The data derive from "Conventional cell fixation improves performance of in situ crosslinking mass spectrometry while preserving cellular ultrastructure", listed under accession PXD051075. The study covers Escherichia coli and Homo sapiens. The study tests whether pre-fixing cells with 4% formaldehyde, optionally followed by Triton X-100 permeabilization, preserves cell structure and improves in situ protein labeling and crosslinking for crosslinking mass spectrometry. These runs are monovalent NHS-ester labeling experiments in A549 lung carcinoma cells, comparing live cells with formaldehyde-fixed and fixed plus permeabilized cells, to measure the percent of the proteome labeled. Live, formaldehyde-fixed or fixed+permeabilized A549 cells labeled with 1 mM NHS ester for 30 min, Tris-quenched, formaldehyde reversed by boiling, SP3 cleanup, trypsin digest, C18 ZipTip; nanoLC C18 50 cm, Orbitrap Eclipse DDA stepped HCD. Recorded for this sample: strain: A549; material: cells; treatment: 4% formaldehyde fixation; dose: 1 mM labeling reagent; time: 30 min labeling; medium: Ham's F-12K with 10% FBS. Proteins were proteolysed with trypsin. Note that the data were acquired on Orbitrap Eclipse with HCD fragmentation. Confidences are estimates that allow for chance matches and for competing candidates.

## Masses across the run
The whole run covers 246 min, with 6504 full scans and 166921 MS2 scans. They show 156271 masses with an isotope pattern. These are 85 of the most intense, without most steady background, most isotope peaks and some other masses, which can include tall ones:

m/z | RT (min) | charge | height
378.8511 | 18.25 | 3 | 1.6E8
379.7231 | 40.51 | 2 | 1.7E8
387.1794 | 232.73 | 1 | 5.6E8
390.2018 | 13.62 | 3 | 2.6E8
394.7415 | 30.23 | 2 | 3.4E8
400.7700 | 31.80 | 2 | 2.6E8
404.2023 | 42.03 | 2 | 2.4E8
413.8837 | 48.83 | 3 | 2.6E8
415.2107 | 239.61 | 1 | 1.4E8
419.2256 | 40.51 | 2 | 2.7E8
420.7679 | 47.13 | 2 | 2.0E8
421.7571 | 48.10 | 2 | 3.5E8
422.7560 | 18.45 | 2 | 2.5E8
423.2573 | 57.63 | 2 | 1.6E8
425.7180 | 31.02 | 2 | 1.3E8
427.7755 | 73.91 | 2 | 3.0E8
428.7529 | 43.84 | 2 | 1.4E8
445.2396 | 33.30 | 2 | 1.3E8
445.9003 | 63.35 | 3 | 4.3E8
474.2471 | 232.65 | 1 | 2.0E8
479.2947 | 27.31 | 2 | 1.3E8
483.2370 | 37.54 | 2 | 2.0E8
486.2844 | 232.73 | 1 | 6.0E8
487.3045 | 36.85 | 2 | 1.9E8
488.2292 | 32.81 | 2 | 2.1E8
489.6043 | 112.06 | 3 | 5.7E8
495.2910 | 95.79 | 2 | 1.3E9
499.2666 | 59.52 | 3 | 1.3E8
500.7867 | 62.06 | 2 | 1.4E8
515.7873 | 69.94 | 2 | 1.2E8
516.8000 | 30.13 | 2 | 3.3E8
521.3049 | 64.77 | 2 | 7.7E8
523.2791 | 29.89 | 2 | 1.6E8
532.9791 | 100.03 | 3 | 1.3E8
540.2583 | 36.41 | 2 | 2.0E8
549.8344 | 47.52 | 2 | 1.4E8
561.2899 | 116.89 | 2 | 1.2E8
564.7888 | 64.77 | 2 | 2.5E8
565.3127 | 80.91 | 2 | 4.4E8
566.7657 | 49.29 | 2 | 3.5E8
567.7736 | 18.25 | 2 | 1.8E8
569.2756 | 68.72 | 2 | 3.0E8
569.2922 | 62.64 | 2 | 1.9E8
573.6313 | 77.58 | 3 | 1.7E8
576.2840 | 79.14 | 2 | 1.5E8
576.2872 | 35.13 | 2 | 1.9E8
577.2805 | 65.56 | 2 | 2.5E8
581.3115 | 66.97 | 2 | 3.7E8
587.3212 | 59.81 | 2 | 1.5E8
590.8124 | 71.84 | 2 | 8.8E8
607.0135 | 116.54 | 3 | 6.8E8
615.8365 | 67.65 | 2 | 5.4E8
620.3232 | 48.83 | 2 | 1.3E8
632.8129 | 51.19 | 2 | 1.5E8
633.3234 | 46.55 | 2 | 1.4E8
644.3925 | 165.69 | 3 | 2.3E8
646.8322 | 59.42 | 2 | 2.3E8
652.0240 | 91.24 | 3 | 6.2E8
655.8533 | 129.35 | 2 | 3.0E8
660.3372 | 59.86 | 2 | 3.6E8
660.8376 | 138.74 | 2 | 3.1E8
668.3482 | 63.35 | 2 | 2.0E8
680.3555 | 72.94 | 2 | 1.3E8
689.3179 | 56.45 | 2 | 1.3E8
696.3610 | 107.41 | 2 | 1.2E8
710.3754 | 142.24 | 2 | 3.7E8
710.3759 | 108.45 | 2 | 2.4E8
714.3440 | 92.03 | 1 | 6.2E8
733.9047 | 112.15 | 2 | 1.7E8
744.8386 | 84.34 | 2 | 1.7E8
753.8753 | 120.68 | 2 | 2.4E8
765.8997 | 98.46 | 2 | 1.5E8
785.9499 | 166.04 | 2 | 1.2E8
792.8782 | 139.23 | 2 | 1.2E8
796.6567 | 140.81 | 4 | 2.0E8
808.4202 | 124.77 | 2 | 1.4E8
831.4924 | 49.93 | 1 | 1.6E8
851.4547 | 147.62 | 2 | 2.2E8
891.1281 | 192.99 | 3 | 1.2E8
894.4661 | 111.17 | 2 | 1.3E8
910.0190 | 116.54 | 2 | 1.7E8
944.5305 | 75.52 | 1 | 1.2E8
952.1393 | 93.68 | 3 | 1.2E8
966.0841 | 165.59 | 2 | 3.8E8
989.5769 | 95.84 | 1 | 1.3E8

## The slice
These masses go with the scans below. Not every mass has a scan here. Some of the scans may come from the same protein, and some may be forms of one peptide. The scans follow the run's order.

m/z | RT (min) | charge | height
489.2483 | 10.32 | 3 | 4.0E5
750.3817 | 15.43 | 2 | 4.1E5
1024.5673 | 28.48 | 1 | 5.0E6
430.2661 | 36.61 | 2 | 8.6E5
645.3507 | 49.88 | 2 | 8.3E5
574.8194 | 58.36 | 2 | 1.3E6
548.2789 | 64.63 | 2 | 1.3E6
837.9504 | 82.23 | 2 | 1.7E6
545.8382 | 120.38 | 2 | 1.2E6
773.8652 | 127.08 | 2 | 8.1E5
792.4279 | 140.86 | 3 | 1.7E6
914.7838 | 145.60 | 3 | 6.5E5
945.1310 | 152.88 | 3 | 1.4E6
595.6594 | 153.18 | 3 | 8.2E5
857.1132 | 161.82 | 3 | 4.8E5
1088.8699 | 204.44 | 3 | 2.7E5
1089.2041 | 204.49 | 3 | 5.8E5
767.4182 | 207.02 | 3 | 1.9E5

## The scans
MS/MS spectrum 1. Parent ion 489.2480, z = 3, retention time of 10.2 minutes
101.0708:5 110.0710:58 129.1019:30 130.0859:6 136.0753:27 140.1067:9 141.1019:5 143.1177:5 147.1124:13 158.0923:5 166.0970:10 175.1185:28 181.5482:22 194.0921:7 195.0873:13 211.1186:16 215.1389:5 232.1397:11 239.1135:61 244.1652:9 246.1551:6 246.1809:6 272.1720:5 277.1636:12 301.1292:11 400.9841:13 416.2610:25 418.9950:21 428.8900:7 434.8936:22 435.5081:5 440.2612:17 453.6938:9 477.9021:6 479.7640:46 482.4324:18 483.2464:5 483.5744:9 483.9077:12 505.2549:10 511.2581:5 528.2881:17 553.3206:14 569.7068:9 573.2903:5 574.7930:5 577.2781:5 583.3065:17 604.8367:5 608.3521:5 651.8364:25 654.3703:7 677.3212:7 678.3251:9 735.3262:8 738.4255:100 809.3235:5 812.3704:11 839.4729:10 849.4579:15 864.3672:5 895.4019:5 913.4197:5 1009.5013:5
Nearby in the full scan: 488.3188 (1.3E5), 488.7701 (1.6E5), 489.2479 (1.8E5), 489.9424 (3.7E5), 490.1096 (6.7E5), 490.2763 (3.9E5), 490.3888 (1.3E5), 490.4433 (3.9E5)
Top hit: YHRPEETHK(+56.03)GR (high)
Protein: Cell division cycle and apoptosis regulator protein 1 (CCAR1, Q8IX12)
Annotation:
- 175.12: y1
- 232.14: y2
- 416.26: y3
- 553.32: y4
- 277.16: y4^2
- 654.37: y5
- 1009.50: y8
- 505.25: y8^2
- 583.31: y9^2
- 651.84: y10^2
- 434.89: y10^3
- 301.13: b2
- 812.37: b6
- 913.42: b7
- 158.09: y1-NH3
- 574.79: y9-NH3^2
- 895.40: b7-H2O
- 483.25: parent-H2O^3
- 483.57: parent-NH3^3
- 110.07: imm. H
- 136.08: imm. Y
- 483.91: parent-NH3^3 iso1

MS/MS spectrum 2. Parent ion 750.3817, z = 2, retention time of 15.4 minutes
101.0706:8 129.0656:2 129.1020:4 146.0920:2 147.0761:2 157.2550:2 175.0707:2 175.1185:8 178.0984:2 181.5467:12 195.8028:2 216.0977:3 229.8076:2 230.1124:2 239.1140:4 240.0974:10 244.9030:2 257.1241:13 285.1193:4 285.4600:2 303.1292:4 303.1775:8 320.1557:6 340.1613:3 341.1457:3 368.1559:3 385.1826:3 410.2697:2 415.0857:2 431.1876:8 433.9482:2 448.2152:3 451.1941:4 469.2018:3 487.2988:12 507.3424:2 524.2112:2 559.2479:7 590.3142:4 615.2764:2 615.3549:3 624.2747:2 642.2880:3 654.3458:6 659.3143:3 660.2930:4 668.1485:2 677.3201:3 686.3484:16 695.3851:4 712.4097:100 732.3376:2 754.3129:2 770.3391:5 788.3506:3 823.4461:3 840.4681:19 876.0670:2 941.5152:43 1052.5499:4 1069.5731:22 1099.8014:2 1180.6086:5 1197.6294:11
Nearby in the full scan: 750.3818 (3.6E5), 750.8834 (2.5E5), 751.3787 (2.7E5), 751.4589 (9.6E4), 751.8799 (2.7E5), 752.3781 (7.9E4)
Top hit: SSQQQTQPQK(+56.03)QR (high)
Protein: Cell division cycle and apoptosis regulator protein 1 (CCAR1, Q8IX12)
Annotation:
- 175.12: y1
- 303.18: y2
- 487.30: y3
- 615.35: y4
- 712.41: y5
- 840.47: y6
- 941.52: y7
- 1069.57: y8
- 1197.63: y9
- 175.07: b2
- 303.13: b3
- 431.19: b4
- 559.25: b5
- 660.29: b6
- 788.35: b7
- 695.39: y5-NH3
- 823.45: y6-NH3
- 1052.55: y8-NH3
- 1180.61: y9-NH3
- 590.31: y9-H2O^2
- 654.35: y10-H2O^2
- 285.12: b3-H2O
- 642.29: b6-H2O
- 770.34: b7-H2O
- 147.08: a2
- 216.10: internal SQ
- 230.11: internal QT
- 257.12: internal QQ
- 385.18: internal QQQ
- 101.07: imm. Q

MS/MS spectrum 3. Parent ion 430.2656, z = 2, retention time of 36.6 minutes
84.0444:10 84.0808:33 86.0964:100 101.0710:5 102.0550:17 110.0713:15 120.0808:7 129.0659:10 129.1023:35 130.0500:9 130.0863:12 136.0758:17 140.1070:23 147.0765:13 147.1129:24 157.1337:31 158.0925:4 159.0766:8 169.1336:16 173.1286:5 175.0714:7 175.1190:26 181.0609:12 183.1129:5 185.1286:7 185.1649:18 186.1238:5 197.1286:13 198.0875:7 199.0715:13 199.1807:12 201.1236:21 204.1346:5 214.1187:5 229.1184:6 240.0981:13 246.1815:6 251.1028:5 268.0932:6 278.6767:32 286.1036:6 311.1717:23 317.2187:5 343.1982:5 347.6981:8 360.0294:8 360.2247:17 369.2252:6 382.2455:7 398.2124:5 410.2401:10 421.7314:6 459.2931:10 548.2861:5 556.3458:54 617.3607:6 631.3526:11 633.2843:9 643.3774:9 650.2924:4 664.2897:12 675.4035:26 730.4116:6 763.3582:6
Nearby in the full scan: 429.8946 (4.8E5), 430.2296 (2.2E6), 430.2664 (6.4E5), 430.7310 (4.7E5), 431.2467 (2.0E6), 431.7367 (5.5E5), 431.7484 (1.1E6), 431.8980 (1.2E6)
Top hit: ALSSK(+56.03)GLK (very low)
Protein: Cell division cycle and apoptosis regulator protein 1 (CCAR1, Q8IX12), if the peptide is right
Annotation:
- 147.11: y1
- 317.22: y3
- 675.40: y6
- 185.13: b2
- 129.10: y1-H2O
- 130.09: y1-NH3
- 157.13: a2
- 84.08: imm. K-NH3
- 86.10: imm. L/I

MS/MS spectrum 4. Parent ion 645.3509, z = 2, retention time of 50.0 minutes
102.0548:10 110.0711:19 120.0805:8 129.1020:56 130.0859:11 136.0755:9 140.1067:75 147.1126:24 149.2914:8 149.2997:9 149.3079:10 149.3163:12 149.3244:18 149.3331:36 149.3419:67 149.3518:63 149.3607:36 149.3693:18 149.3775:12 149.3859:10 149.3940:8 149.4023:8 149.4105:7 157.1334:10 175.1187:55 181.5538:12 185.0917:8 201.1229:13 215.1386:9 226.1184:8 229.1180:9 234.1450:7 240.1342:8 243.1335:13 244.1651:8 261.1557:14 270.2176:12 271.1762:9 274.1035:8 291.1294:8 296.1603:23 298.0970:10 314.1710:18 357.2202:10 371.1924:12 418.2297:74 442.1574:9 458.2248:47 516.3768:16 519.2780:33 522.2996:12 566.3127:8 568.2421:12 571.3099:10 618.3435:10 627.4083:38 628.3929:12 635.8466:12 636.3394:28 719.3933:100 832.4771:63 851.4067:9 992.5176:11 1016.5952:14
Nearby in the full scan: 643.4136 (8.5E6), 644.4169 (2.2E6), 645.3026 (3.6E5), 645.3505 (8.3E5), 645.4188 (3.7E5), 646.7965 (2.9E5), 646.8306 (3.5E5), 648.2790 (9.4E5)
Top hit: SGEK(+56.03)ITVTPSSK (high)
Protein: BOS complex subunit NOMO1 (NOMO1, Q15155) (or a close relative)
Annotation:
- 147.11: y1
- 234.15: y2
- 418.23: y4
- 519.28: y5
- 618.34: y6
- 719.39: y7
- 832.48: y8
- 1016.60: y9
- 274.10: b3
- 458.22: b4
- 571.31: b5
- 129.10: y1-H2O
- 130.09: y1-NH3
- 636.34: parent-H2O^2
- 371.19: internal GEK(+56.03)
- 102.05: imm. E

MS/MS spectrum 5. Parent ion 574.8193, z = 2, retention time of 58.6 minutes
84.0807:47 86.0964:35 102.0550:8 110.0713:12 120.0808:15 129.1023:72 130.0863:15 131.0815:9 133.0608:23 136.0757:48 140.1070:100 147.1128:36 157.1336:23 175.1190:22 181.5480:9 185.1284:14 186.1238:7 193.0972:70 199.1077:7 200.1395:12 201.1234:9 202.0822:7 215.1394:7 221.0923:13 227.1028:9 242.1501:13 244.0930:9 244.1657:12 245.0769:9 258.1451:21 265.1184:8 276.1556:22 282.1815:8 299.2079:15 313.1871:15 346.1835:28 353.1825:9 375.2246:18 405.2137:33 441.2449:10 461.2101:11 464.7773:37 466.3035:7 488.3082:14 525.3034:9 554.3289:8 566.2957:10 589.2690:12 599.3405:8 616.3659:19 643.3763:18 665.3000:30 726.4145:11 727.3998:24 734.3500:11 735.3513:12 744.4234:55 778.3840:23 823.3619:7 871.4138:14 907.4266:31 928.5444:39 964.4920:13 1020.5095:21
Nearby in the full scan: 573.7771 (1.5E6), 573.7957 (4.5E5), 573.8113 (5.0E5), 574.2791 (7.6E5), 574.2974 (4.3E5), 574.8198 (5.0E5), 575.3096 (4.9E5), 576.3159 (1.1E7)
Top hit: GYK(+56.03)QQLVEK (high)
Protein: Cell division cycle and apoptosis regulator protein 1 (CCAR1, Q8IX12)
Annotation:
- 147.11: y1
- 276.16: y2
- 375.22: y3
- 488.31: y4
- 616.37: y5
- 744.42: y6
- 928.54: y7
- 464.78: y7^2
- 221.09: b2
- 405.21: b3
- 129.10: y1-H2O
- 130.09: y1-NH3
- 258.15: y2-H2O
- 599.34: y5-NH3
- 726.41: y6-H2O
- 727.40: y6-NH3
- 193.10: a2
- 242.15: internal QL
- 313.19: internal K(+56.03)Q
- 441.24: internal K(+56.03)QQ
- 554.33: internal K(+56.03)QQL
- 84.08: imm. K-NH3
- 86.10: imm. L/I
- 102.06: imm. E
- 136.08: imm. Y

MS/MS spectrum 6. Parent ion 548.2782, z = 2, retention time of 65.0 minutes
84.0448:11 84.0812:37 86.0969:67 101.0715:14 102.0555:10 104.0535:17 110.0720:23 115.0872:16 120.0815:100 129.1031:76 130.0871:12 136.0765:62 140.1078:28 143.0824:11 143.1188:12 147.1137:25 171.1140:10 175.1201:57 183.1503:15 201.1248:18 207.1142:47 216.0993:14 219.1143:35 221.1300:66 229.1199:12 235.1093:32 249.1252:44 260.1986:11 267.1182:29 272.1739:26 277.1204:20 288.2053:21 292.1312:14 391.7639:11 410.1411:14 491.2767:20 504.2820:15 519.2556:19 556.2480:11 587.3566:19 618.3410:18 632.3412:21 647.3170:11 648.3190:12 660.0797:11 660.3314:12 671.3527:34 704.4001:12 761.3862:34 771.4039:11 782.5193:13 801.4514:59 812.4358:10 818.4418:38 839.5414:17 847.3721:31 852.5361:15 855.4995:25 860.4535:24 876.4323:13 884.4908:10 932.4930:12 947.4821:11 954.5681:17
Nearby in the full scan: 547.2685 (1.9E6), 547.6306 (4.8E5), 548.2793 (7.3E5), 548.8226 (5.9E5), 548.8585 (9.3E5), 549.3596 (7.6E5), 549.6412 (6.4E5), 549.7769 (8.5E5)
Top hit: YMDVVK(+56.03)ER (moderate)
Protein: ATP-dependent RNA helicase DDX24 (DDX24, Q9GZR7), if the peptide is right
Annotation:
- 175.12: y1
- 587.36: y4
- 801.45: y6
- 932.49: y7
- 410.14: b3
- 267.12: a2
- 84.04: imm. E-H2O
- 102.06: imm. E
- 104.05: imm. M
- 136.08: imm. Y

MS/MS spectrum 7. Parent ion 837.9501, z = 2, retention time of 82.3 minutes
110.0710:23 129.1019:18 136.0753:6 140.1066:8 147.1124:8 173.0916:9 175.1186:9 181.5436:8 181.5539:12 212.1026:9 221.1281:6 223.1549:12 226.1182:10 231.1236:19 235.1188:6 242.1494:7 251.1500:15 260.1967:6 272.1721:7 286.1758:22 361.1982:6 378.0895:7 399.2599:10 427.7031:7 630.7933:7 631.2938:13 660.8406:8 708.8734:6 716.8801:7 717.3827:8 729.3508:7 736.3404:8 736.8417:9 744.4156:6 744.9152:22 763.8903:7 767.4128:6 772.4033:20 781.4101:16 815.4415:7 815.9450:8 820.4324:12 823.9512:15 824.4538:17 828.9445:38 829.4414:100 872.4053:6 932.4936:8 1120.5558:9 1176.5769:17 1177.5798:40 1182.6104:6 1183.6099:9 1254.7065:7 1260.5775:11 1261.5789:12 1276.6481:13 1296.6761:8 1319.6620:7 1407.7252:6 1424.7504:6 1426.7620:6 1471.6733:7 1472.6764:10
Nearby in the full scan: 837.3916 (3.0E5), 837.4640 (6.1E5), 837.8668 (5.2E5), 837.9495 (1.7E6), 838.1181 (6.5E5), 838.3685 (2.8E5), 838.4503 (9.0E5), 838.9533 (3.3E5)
Top hit: TAILVGGMSTQK(+57.02)QQR (moderate)
Protein: ATP-dependent RNA helicase DDX24 (DDX24, Q9GZR7), if the peptide is right
Annotation:
- 175.12: y1
- 744.42: y5
- 932.49: y7
- 1120.56: y9
- 1177.58: y10
- 1276.65: y11
- 173.09: b2
- 286.18: b3
- 399.26: b4
- 828.94: parent-H2O^2
- 829.44: parent-NH3^2

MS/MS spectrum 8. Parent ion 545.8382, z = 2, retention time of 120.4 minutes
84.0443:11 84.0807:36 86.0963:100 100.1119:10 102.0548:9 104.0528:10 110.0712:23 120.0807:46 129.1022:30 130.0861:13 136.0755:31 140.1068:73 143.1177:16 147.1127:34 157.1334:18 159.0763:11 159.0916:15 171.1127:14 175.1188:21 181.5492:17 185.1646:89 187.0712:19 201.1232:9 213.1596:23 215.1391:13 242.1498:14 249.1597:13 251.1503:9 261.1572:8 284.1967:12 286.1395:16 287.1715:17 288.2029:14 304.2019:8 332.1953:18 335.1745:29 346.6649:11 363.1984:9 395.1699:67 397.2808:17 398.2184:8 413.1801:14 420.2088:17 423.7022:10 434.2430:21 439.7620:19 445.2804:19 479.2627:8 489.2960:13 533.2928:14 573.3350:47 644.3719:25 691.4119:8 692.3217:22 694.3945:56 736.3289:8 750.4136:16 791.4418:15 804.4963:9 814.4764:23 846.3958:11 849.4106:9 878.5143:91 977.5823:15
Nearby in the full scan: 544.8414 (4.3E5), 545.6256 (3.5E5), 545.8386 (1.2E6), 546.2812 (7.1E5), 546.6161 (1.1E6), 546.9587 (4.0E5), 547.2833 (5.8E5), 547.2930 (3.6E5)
Top hit: LVK(+56.03)FLVGMK (high)
Protein: Cell division cycle and apoptosis regulator protein 1 (CCAR1, Q8IX12)
Annotation:
- 147.11: y1
- 335.17: y3
- 434.24: y4
- 694.39: y6
- 878.51: y7
- 439.76: y7^2
- 977.58: y8
- 489.30: y8^2
- 213.16: b2
- 397.28: b3
- 129.10: y1-H2O
- 130.09: y1-NH3
- 185.16: a2
- 445.28: internal K(+56.03)FL
- 84.08: imm. K-NH3
- 86.10: imm. L/I
- 104.05: imm. M
- 120.08: imm. F

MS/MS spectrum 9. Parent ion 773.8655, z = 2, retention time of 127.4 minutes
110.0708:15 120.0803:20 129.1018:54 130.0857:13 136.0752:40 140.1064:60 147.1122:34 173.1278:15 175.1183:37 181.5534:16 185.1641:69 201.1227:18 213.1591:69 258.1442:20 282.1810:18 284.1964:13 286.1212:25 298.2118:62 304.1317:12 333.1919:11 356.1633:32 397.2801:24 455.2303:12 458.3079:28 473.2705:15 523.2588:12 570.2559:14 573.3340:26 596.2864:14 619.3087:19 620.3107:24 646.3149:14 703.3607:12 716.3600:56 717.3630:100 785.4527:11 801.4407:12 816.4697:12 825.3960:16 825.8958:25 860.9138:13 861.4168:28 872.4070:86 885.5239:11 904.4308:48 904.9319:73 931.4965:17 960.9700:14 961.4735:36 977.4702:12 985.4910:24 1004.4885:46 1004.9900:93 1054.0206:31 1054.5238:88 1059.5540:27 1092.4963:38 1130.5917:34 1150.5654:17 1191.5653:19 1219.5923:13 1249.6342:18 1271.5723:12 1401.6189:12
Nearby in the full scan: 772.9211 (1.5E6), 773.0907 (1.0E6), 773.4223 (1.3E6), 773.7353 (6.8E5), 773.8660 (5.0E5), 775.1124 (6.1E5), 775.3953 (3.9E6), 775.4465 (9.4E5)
Top hit: C(+39.99)LVVDEADRMVEK (low)
Protein: ATP-dependent RNA helicase DDX24 (DDX24, Q9GZR7), if the peptide is right
Annotation:
- 147.11: y1
- 977.47: y8
- 1092.50: y9
- 1191.57: y10
- 596.29: y10^2
- 356.16: b3
- 455.23: b4
- 570.26: b5
- 1271.57: b11
- 129.10: y1-H2O
- 130.09: y1-NH3
- 258.14: y2-H2O

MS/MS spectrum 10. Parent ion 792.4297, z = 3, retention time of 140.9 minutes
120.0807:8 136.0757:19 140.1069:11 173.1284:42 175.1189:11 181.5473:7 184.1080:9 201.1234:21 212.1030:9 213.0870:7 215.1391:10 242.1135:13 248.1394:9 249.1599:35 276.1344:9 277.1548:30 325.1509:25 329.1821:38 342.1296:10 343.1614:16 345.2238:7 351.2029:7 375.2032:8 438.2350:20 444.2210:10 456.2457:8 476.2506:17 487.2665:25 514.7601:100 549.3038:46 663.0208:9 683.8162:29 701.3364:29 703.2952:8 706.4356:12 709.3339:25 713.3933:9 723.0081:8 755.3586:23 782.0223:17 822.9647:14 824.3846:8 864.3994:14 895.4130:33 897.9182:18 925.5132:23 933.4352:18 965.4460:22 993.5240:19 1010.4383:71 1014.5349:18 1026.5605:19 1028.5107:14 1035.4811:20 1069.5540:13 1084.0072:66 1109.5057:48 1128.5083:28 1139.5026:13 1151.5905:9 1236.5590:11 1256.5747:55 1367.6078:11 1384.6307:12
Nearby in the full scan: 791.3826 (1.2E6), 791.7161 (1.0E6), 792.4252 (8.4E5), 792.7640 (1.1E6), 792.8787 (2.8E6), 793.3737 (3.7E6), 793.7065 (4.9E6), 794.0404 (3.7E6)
Top hit: YILPDEPAIIVHPNWAAKSGK(+56.03) (very low)
Protein: Cell division cycle and apoptosis regulator protein 1 (CCAR1, Q8IX12), if the peptide is right
Annotation:
- 1014.53: y9
- 1151.59: y10
- 822.96: y15^2
- 993.52: y18^2
- 277.15: b2
- 329.18: y3-H2O
- 249.16: a2
- 136.08: imm. Y

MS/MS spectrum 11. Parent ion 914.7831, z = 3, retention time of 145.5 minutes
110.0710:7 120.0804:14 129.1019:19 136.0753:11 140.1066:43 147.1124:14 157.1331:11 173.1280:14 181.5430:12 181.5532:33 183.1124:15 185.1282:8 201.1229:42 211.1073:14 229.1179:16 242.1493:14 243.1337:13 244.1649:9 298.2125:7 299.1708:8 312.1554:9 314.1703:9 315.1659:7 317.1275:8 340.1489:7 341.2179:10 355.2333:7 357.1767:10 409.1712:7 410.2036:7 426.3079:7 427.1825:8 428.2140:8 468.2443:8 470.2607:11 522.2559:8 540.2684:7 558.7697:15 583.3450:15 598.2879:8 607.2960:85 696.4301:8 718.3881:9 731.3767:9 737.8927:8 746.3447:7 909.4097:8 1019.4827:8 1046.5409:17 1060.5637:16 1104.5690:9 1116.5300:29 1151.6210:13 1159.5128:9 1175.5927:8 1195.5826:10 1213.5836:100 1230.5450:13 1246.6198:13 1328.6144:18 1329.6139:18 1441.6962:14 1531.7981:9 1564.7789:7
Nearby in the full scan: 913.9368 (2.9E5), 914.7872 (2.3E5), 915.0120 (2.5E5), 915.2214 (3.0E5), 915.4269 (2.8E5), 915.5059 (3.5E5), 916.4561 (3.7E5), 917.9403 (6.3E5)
Top hit: EVESLEK(+56.03)NMAILDPPDADHLYSAK selected as M+1 (low)
Protein: Cell division cycle and apoptosis regulator protein 1 (CCAR1, Q8IX12), if the peptide is right
Annotation:
- 147.11: y1
- 468.24: y4
- 718.39: y6
- 1019.48: y9
- 1213.58: y11
- 607.30: y11^2
- 1328.61: y12
- 1441.70: y13
- 229.12: b2
- 1116.53: b9
- 558.77: b9^2
- 129.10: y1-H2O
- 1195.58: y11-H2O
- 598.29: y11-H2O^2
- 211.11: b2-H2O
- 340.15: b3-H2O
- 427.18: b4-H2O
- 540.27: b5-H2O
- 201.12: a2
- 157.13: internal AI-CO
- 185.13: internal AI
- 243.13: internal LE
- 298.21: internal AIL
- 299.17: internal K(+56.03)N
- 314.17: internal EK(+56.03)
- 317.13: internal NMA
- 410.20: internal EK(+56.03)N-H2O
- 428.21: internal EK(+56.03)N
- 110.07: imm. H
- 136.08: imm. Y
- 1329.61: y12 iso1

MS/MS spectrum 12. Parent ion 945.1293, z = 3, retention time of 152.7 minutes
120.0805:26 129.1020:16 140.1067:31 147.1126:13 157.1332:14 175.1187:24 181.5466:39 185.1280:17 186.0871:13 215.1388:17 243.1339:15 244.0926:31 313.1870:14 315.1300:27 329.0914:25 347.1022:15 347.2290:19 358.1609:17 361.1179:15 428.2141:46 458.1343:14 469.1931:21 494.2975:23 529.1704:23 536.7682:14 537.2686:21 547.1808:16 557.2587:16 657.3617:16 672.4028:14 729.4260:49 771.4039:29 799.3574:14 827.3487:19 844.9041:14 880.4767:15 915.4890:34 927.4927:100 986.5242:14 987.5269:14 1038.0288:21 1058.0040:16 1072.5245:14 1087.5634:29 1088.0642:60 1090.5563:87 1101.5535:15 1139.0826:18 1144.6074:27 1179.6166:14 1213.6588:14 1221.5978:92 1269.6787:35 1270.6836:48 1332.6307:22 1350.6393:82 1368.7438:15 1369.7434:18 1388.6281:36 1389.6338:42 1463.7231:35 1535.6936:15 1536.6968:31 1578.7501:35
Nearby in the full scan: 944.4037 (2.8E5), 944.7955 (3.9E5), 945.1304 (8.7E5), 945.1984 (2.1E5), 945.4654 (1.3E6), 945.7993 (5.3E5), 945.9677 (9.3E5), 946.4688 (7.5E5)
Top hit: AK(+56.03)TGGTVSDQALLFGDDDAGEGPSSLIR (very low)
Protein: ATP-dependent RNA helicase DDX24 (DDX24, Q9GZR7), if the peptide is right
Annotation:
- 175.12: y1
- 672.40: y6
- 729.43: y7
- 915.49: y9
- 986.52: y10
- 1101.55: y11
- 1388.63: y14
- 1535.69: y15
- 1072.52: b11
- 536.77: b11^2
- 428.21: b9-H2O^2
- 120.08: imm. F
- 987.53: y10 iso1
- 1389.63: y14 iso1

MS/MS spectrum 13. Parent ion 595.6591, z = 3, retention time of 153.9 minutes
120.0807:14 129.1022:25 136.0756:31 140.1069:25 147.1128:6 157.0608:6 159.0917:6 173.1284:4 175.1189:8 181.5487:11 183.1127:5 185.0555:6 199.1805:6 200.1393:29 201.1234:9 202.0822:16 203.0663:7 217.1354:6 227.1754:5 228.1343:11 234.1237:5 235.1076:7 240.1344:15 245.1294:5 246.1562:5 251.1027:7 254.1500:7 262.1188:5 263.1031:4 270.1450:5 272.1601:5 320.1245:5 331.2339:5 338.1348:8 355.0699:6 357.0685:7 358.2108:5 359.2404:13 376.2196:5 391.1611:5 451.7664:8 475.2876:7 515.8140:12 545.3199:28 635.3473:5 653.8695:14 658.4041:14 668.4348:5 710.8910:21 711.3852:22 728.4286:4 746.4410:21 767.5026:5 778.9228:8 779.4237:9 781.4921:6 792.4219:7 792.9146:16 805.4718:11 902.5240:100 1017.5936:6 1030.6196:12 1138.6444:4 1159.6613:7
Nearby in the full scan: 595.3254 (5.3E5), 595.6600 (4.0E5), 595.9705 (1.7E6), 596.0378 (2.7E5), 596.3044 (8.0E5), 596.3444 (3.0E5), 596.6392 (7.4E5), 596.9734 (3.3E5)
Top hit: NLSTVMDEIHTVLK(+56.03)K selected as M+1 (low)
Protein: Cell division cycle and apoptosis regulator protein 1 (CCAR1, Q8IX12), if the peptide is right
Annotation:
- 147.11: y1
- 331.23: y2
- 781.49: y6
- 1138.64: y9
- 635.35: y10^2
- 778.92: y13^2
- 228.13: b2
- 129.10: y1-H2O
- 200.14: a2
- 779.42: y13^2 iso1

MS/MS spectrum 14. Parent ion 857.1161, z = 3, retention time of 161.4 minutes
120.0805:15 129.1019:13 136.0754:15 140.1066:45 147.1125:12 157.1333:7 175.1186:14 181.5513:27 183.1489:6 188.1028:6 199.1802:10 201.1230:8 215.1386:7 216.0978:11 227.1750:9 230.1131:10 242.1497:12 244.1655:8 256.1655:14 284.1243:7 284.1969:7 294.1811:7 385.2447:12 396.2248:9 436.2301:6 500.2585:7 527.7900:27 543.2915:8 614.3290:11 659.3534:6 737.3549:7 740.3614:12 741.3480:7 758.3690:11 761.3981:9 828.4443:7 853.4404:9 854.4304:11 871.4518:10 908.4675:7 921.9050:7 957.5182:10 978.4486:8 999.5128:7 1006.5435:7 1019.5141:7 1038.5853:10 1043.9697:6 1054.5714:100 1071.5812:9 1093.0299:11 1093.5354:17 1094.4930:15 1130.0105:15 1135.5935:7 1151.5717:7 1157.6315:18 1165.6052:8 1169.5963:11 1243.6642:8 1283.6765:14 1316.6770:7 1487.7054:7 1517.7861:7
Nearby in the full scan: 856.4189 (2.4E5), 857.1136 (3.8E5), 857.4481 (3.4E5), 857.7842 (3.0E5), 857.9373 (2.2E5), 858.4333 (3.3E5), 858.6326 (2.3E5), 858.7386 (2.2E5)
Top hit: NTGTEAK(+56.03)IQSTVTQPGGK(+56.03)FAFFK (very low)
Protein: BOS complex subunit NOMO1 (NOMO1, Q15155) (or a close relative), if the peptide is right
Annotation:
- 147.11: y1
- 294.18: y2
- 659.35: y5
- 957.52: y8
- 1054.57: y9
- 527.79: y9^2
- 1283.68: y11
- 216.10: b2
- 758.37: b7
- 871.45: b8
- 436.23: b8^2
- 999.51: b9
- 500.26: b9^2
- 129.10: y1-H2O
- 1165.61: y10-NH3
- 740.36: b7-H2O
- 741.35: b7-NH3
- 853.44: b8-H2O
- 854.43: b8-NH3
- 188.10: a2
- 201.12: internal TV
- 230.11: internal TQ
- 242.15: internal IQ
- 256.17: internal AK(+56.03)
- 396.22: internal PGGK(+56.03)
- 543.29: internal PGGK(+56.03)F
- 614.33: internal PGGK(+56.03)FA
- 120.08: imm. F

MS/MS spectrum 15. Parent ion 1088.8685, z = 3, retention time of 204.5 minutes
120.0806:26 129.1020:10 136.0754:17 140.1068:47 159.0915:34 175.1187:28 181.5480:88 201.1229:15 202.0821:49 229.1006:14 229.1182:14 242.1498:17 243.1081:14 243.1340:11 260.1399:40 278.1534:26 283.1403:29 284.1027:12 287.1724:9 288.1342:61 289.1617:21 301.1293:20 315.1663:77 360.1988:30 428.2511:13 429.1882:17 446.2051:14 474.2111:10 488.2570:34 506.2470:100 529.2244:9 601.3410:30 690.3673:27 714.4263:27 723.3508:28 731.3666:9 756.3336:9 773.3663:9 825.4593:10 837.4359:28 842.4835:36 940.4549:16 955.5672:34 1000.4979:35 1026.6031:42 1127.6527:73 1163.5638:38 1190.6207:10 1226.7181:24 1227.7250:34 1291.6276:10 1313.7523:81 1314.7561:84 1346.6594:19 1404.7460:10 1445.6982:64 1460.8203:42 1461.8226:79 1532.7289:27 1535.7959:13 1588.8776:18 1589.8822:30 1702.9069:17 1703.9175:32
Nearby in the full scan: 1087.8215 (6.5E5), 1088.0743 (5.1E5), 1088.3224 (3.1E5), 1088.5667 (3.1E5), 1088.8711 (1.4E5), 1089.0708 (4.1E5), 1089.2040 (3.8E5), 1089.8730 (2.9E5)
Top hit: SNLLTQDN(+0.98)GILTFSNLSPGQYYFK(+56.03)PMMK (very low) or SNLLTQ(+0.98)DNGILTFSNLSPGQYYFK(+56.03)PMMK (very low)
Protein: BOS complex subunit NOMO1 (NOMO1, Q15155) (or a close relative), if the peptide is right
Annotation for the leading candidate:
- 278.15: y2
- 506.25: y4
- 690.37: y5
- 837.44: y6
- 1000.50: y7
- 1163.56: y8
- 1291.63: y9
- 1445.70: y11
- 723.35: y11^2
- 1532.73: y12
- 202.08: b2
- 315.17: b3
- 428.25: b4
- 129.10: y1-H2O
- 287.17: a3
- 283.14: internal PGQ
- 446.21: internal PGQY
- 756.33: internal PGQYYF
- 120.08: imm. F
- 136.08: imm. Y

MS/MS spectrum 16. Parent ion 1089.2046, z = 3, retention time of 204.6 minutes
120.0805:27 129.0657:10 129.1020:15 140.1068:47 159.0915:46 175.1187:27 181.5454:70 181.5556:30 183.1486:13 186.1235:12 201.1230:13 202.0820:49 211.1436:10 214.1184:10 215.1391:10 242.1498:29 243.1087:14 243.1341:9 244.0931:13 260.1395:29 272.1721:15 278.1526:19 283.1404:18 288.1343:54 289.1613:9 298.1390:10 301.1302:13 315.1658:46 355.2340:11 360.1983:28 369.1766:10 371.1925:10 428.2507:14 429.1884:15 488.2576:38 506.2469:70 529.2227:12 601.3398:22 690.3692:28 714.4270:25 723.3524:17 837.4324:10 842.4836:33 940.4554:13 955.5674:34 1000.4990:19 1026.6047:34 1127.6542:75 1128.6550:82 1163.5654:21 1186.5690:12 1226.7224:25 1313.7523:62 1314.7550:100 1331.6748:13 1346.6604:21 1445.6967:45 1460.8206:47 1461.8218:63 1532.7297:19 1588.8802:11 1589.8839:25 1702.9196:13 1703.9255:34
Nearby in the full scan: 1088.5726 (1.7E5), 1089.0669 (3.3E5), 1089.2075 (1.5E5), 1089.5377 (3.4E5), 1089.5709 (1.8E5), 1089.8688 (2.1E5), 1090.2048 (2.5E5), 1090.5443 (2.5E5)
Top hit: SNLLTQDN(+0.98)GILTFSNLSPGQYYFK(+56.03)PMMK selected as M+1 (very low) or SNLLTQDNGILTFSN(+0.98)LSPGQYYFK(+56.03)PMMK selected as M+1 (very low)
Protein: BOS complex subunit NOMO1 (NOMO1, Q15155) (or a close relative), if the peptide is right
Annotation for the leading candidate:
- 278.15: y2
- 506.25: y4
- 690.37: y5
- 837.43: y6
- 1000.50: y7
- 1163.57: y8
- 1445.70: y11
- 723.35: y11^2
- 1532.73: y12
- 202.08: b2
- 315.17: b3
- 428.25: b4
- 129.10: y1-H2O
- 298.14: b3-NH3
- 283.14: internal PGQ
- 120.08: imm. F

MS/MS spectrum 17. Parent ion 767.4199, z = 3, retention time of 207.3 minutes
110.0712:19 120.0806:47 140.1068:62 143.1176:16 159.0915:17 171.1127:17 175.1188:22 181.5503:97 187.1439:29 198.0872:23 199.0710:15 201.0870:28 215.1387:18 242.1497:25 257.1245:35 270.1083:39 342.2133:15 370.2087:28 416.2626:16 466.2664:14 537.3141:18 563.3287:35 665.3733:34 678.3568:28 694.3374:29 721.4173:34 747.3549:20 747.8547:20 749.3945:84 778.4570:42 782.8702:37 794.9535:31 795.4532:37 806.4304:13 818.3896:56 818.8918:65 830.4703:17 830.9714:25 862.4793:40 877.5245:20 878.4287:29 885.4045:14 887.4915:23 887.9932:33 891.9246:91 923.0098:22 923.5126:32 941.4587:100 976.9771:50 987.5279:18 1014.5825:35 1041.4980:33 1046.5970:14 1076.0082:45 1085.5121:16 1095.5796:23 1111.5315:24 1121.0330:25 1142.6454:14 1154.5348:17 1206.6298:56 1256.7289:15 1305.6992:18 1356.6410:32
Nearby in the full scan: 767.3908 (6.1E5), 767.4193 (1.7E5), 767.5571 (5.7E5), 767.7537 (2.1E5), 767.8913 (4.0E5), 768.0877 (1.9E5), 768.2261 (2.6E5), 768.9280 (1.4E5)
Top hit: AANILVGENLVC(+57.02)K(+56.03)IADFGLAR (high)
Protein: Tyrosine-protein kinase Yes (YES1, P07947)
Annotation:
- 175.12: y1
- 416.26: y4
- 563.33: y5
- 678.36: y6
- 749.39: y7
- 862.48: y8
- 1046.60: y9
- 1206.63: y10
- 1305.70: y11
- 257.12: b3
- 370.21: b4
- 342.21: y3-NH3
- 466.27: b5-NH3
- 242.15: internal GLA
- 120.08: imm. F

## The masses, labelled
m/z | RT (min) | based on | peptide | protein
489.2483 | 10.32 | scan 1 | YHRPEETHK(+56.03)GR | CCAR1
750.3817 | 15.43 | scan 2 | SSQQQTQPQK(+56.03)QR | CCAR1
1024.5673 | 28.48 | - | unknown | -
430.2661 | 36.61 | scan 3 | ALSSK(+56.03)GLK (only a guess) | CCAR1, if the peptide is right
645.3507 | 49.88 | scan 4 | SGEK(+56.03)ITVTPSSK | NOMO1 (or a close relative)
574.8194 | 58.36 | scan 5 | GYK(+56.03)QQLVEK | CCAR1
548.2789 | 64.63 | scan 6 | YMDVVK(+56.03)ER (uncertain) | DDX24, if the peptide is right
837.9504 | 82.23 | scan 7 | TAILVGGMSTQK(+57.02)QQR (uncertain) | DDX24, if the peptide is right
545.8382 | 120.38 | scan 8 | LVK(+56.03)FLVGMK | CCAR1
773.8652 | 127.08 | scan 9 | C(+39.99)LVVDEADRMVEK (only a guess) | DDX24, if the peptide is right
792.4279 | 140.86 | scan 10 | YILPDEPAIIVHPNWAAKSGK(+56.03) (only a guess) | CCAR1, if the peptide is right
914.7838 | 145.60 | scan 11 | EVESLEK(+56.03)NMAILDPPDADHLYSAK selected as M+1 (only a guess) | CCAR1, if the peptide is right
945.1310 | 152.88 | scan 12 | AK(+56.03)TGGTVSDQALLFGDDDAGEGPSSLIR (only a guess) | DDX24, if the peptide is right
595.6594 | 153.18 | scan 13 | NLSTVMDEIHTVLK(+56.03)K selected as M+1 (only a guess) | CCAR1, if the peptide is right
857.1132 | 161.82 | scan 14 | NTGTEAK(+56.03)IQSTVTQPGGK(+56.03)FAFFK (only a guess) | NOMO1 (or a close relative), if the peptide is right
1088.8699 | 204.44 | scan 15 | SNLLTQDN(+0.98)GILTFSNLSPGQYYFK(+56.03)PMMK (only a guess) | NOMO1 (or a close relative), if the peptide is right
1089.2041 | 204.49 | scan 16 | SNLLTQDN(+0.98)GILTFSNLSPGQYYFK(+56.03)PMMK selected as M+1 (only a guess) | NOMO1 (or a close relative), if the peptide is right
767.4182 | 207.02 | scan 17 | AANILVGENLVC(+57.02)K(+56.03)IADFGLAR | YES1

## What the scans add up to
- Scans 1, 2, 5 and 8: 4 peptides of Cell division cycle and apoptosis regulator protein 1 (CCAR1, Q8IX12). These scans cover residues 137-148, 484-492, 550-560 and 592-600 of its 1150 residues. Scans 3, 10, 11 and 13 may belong here too.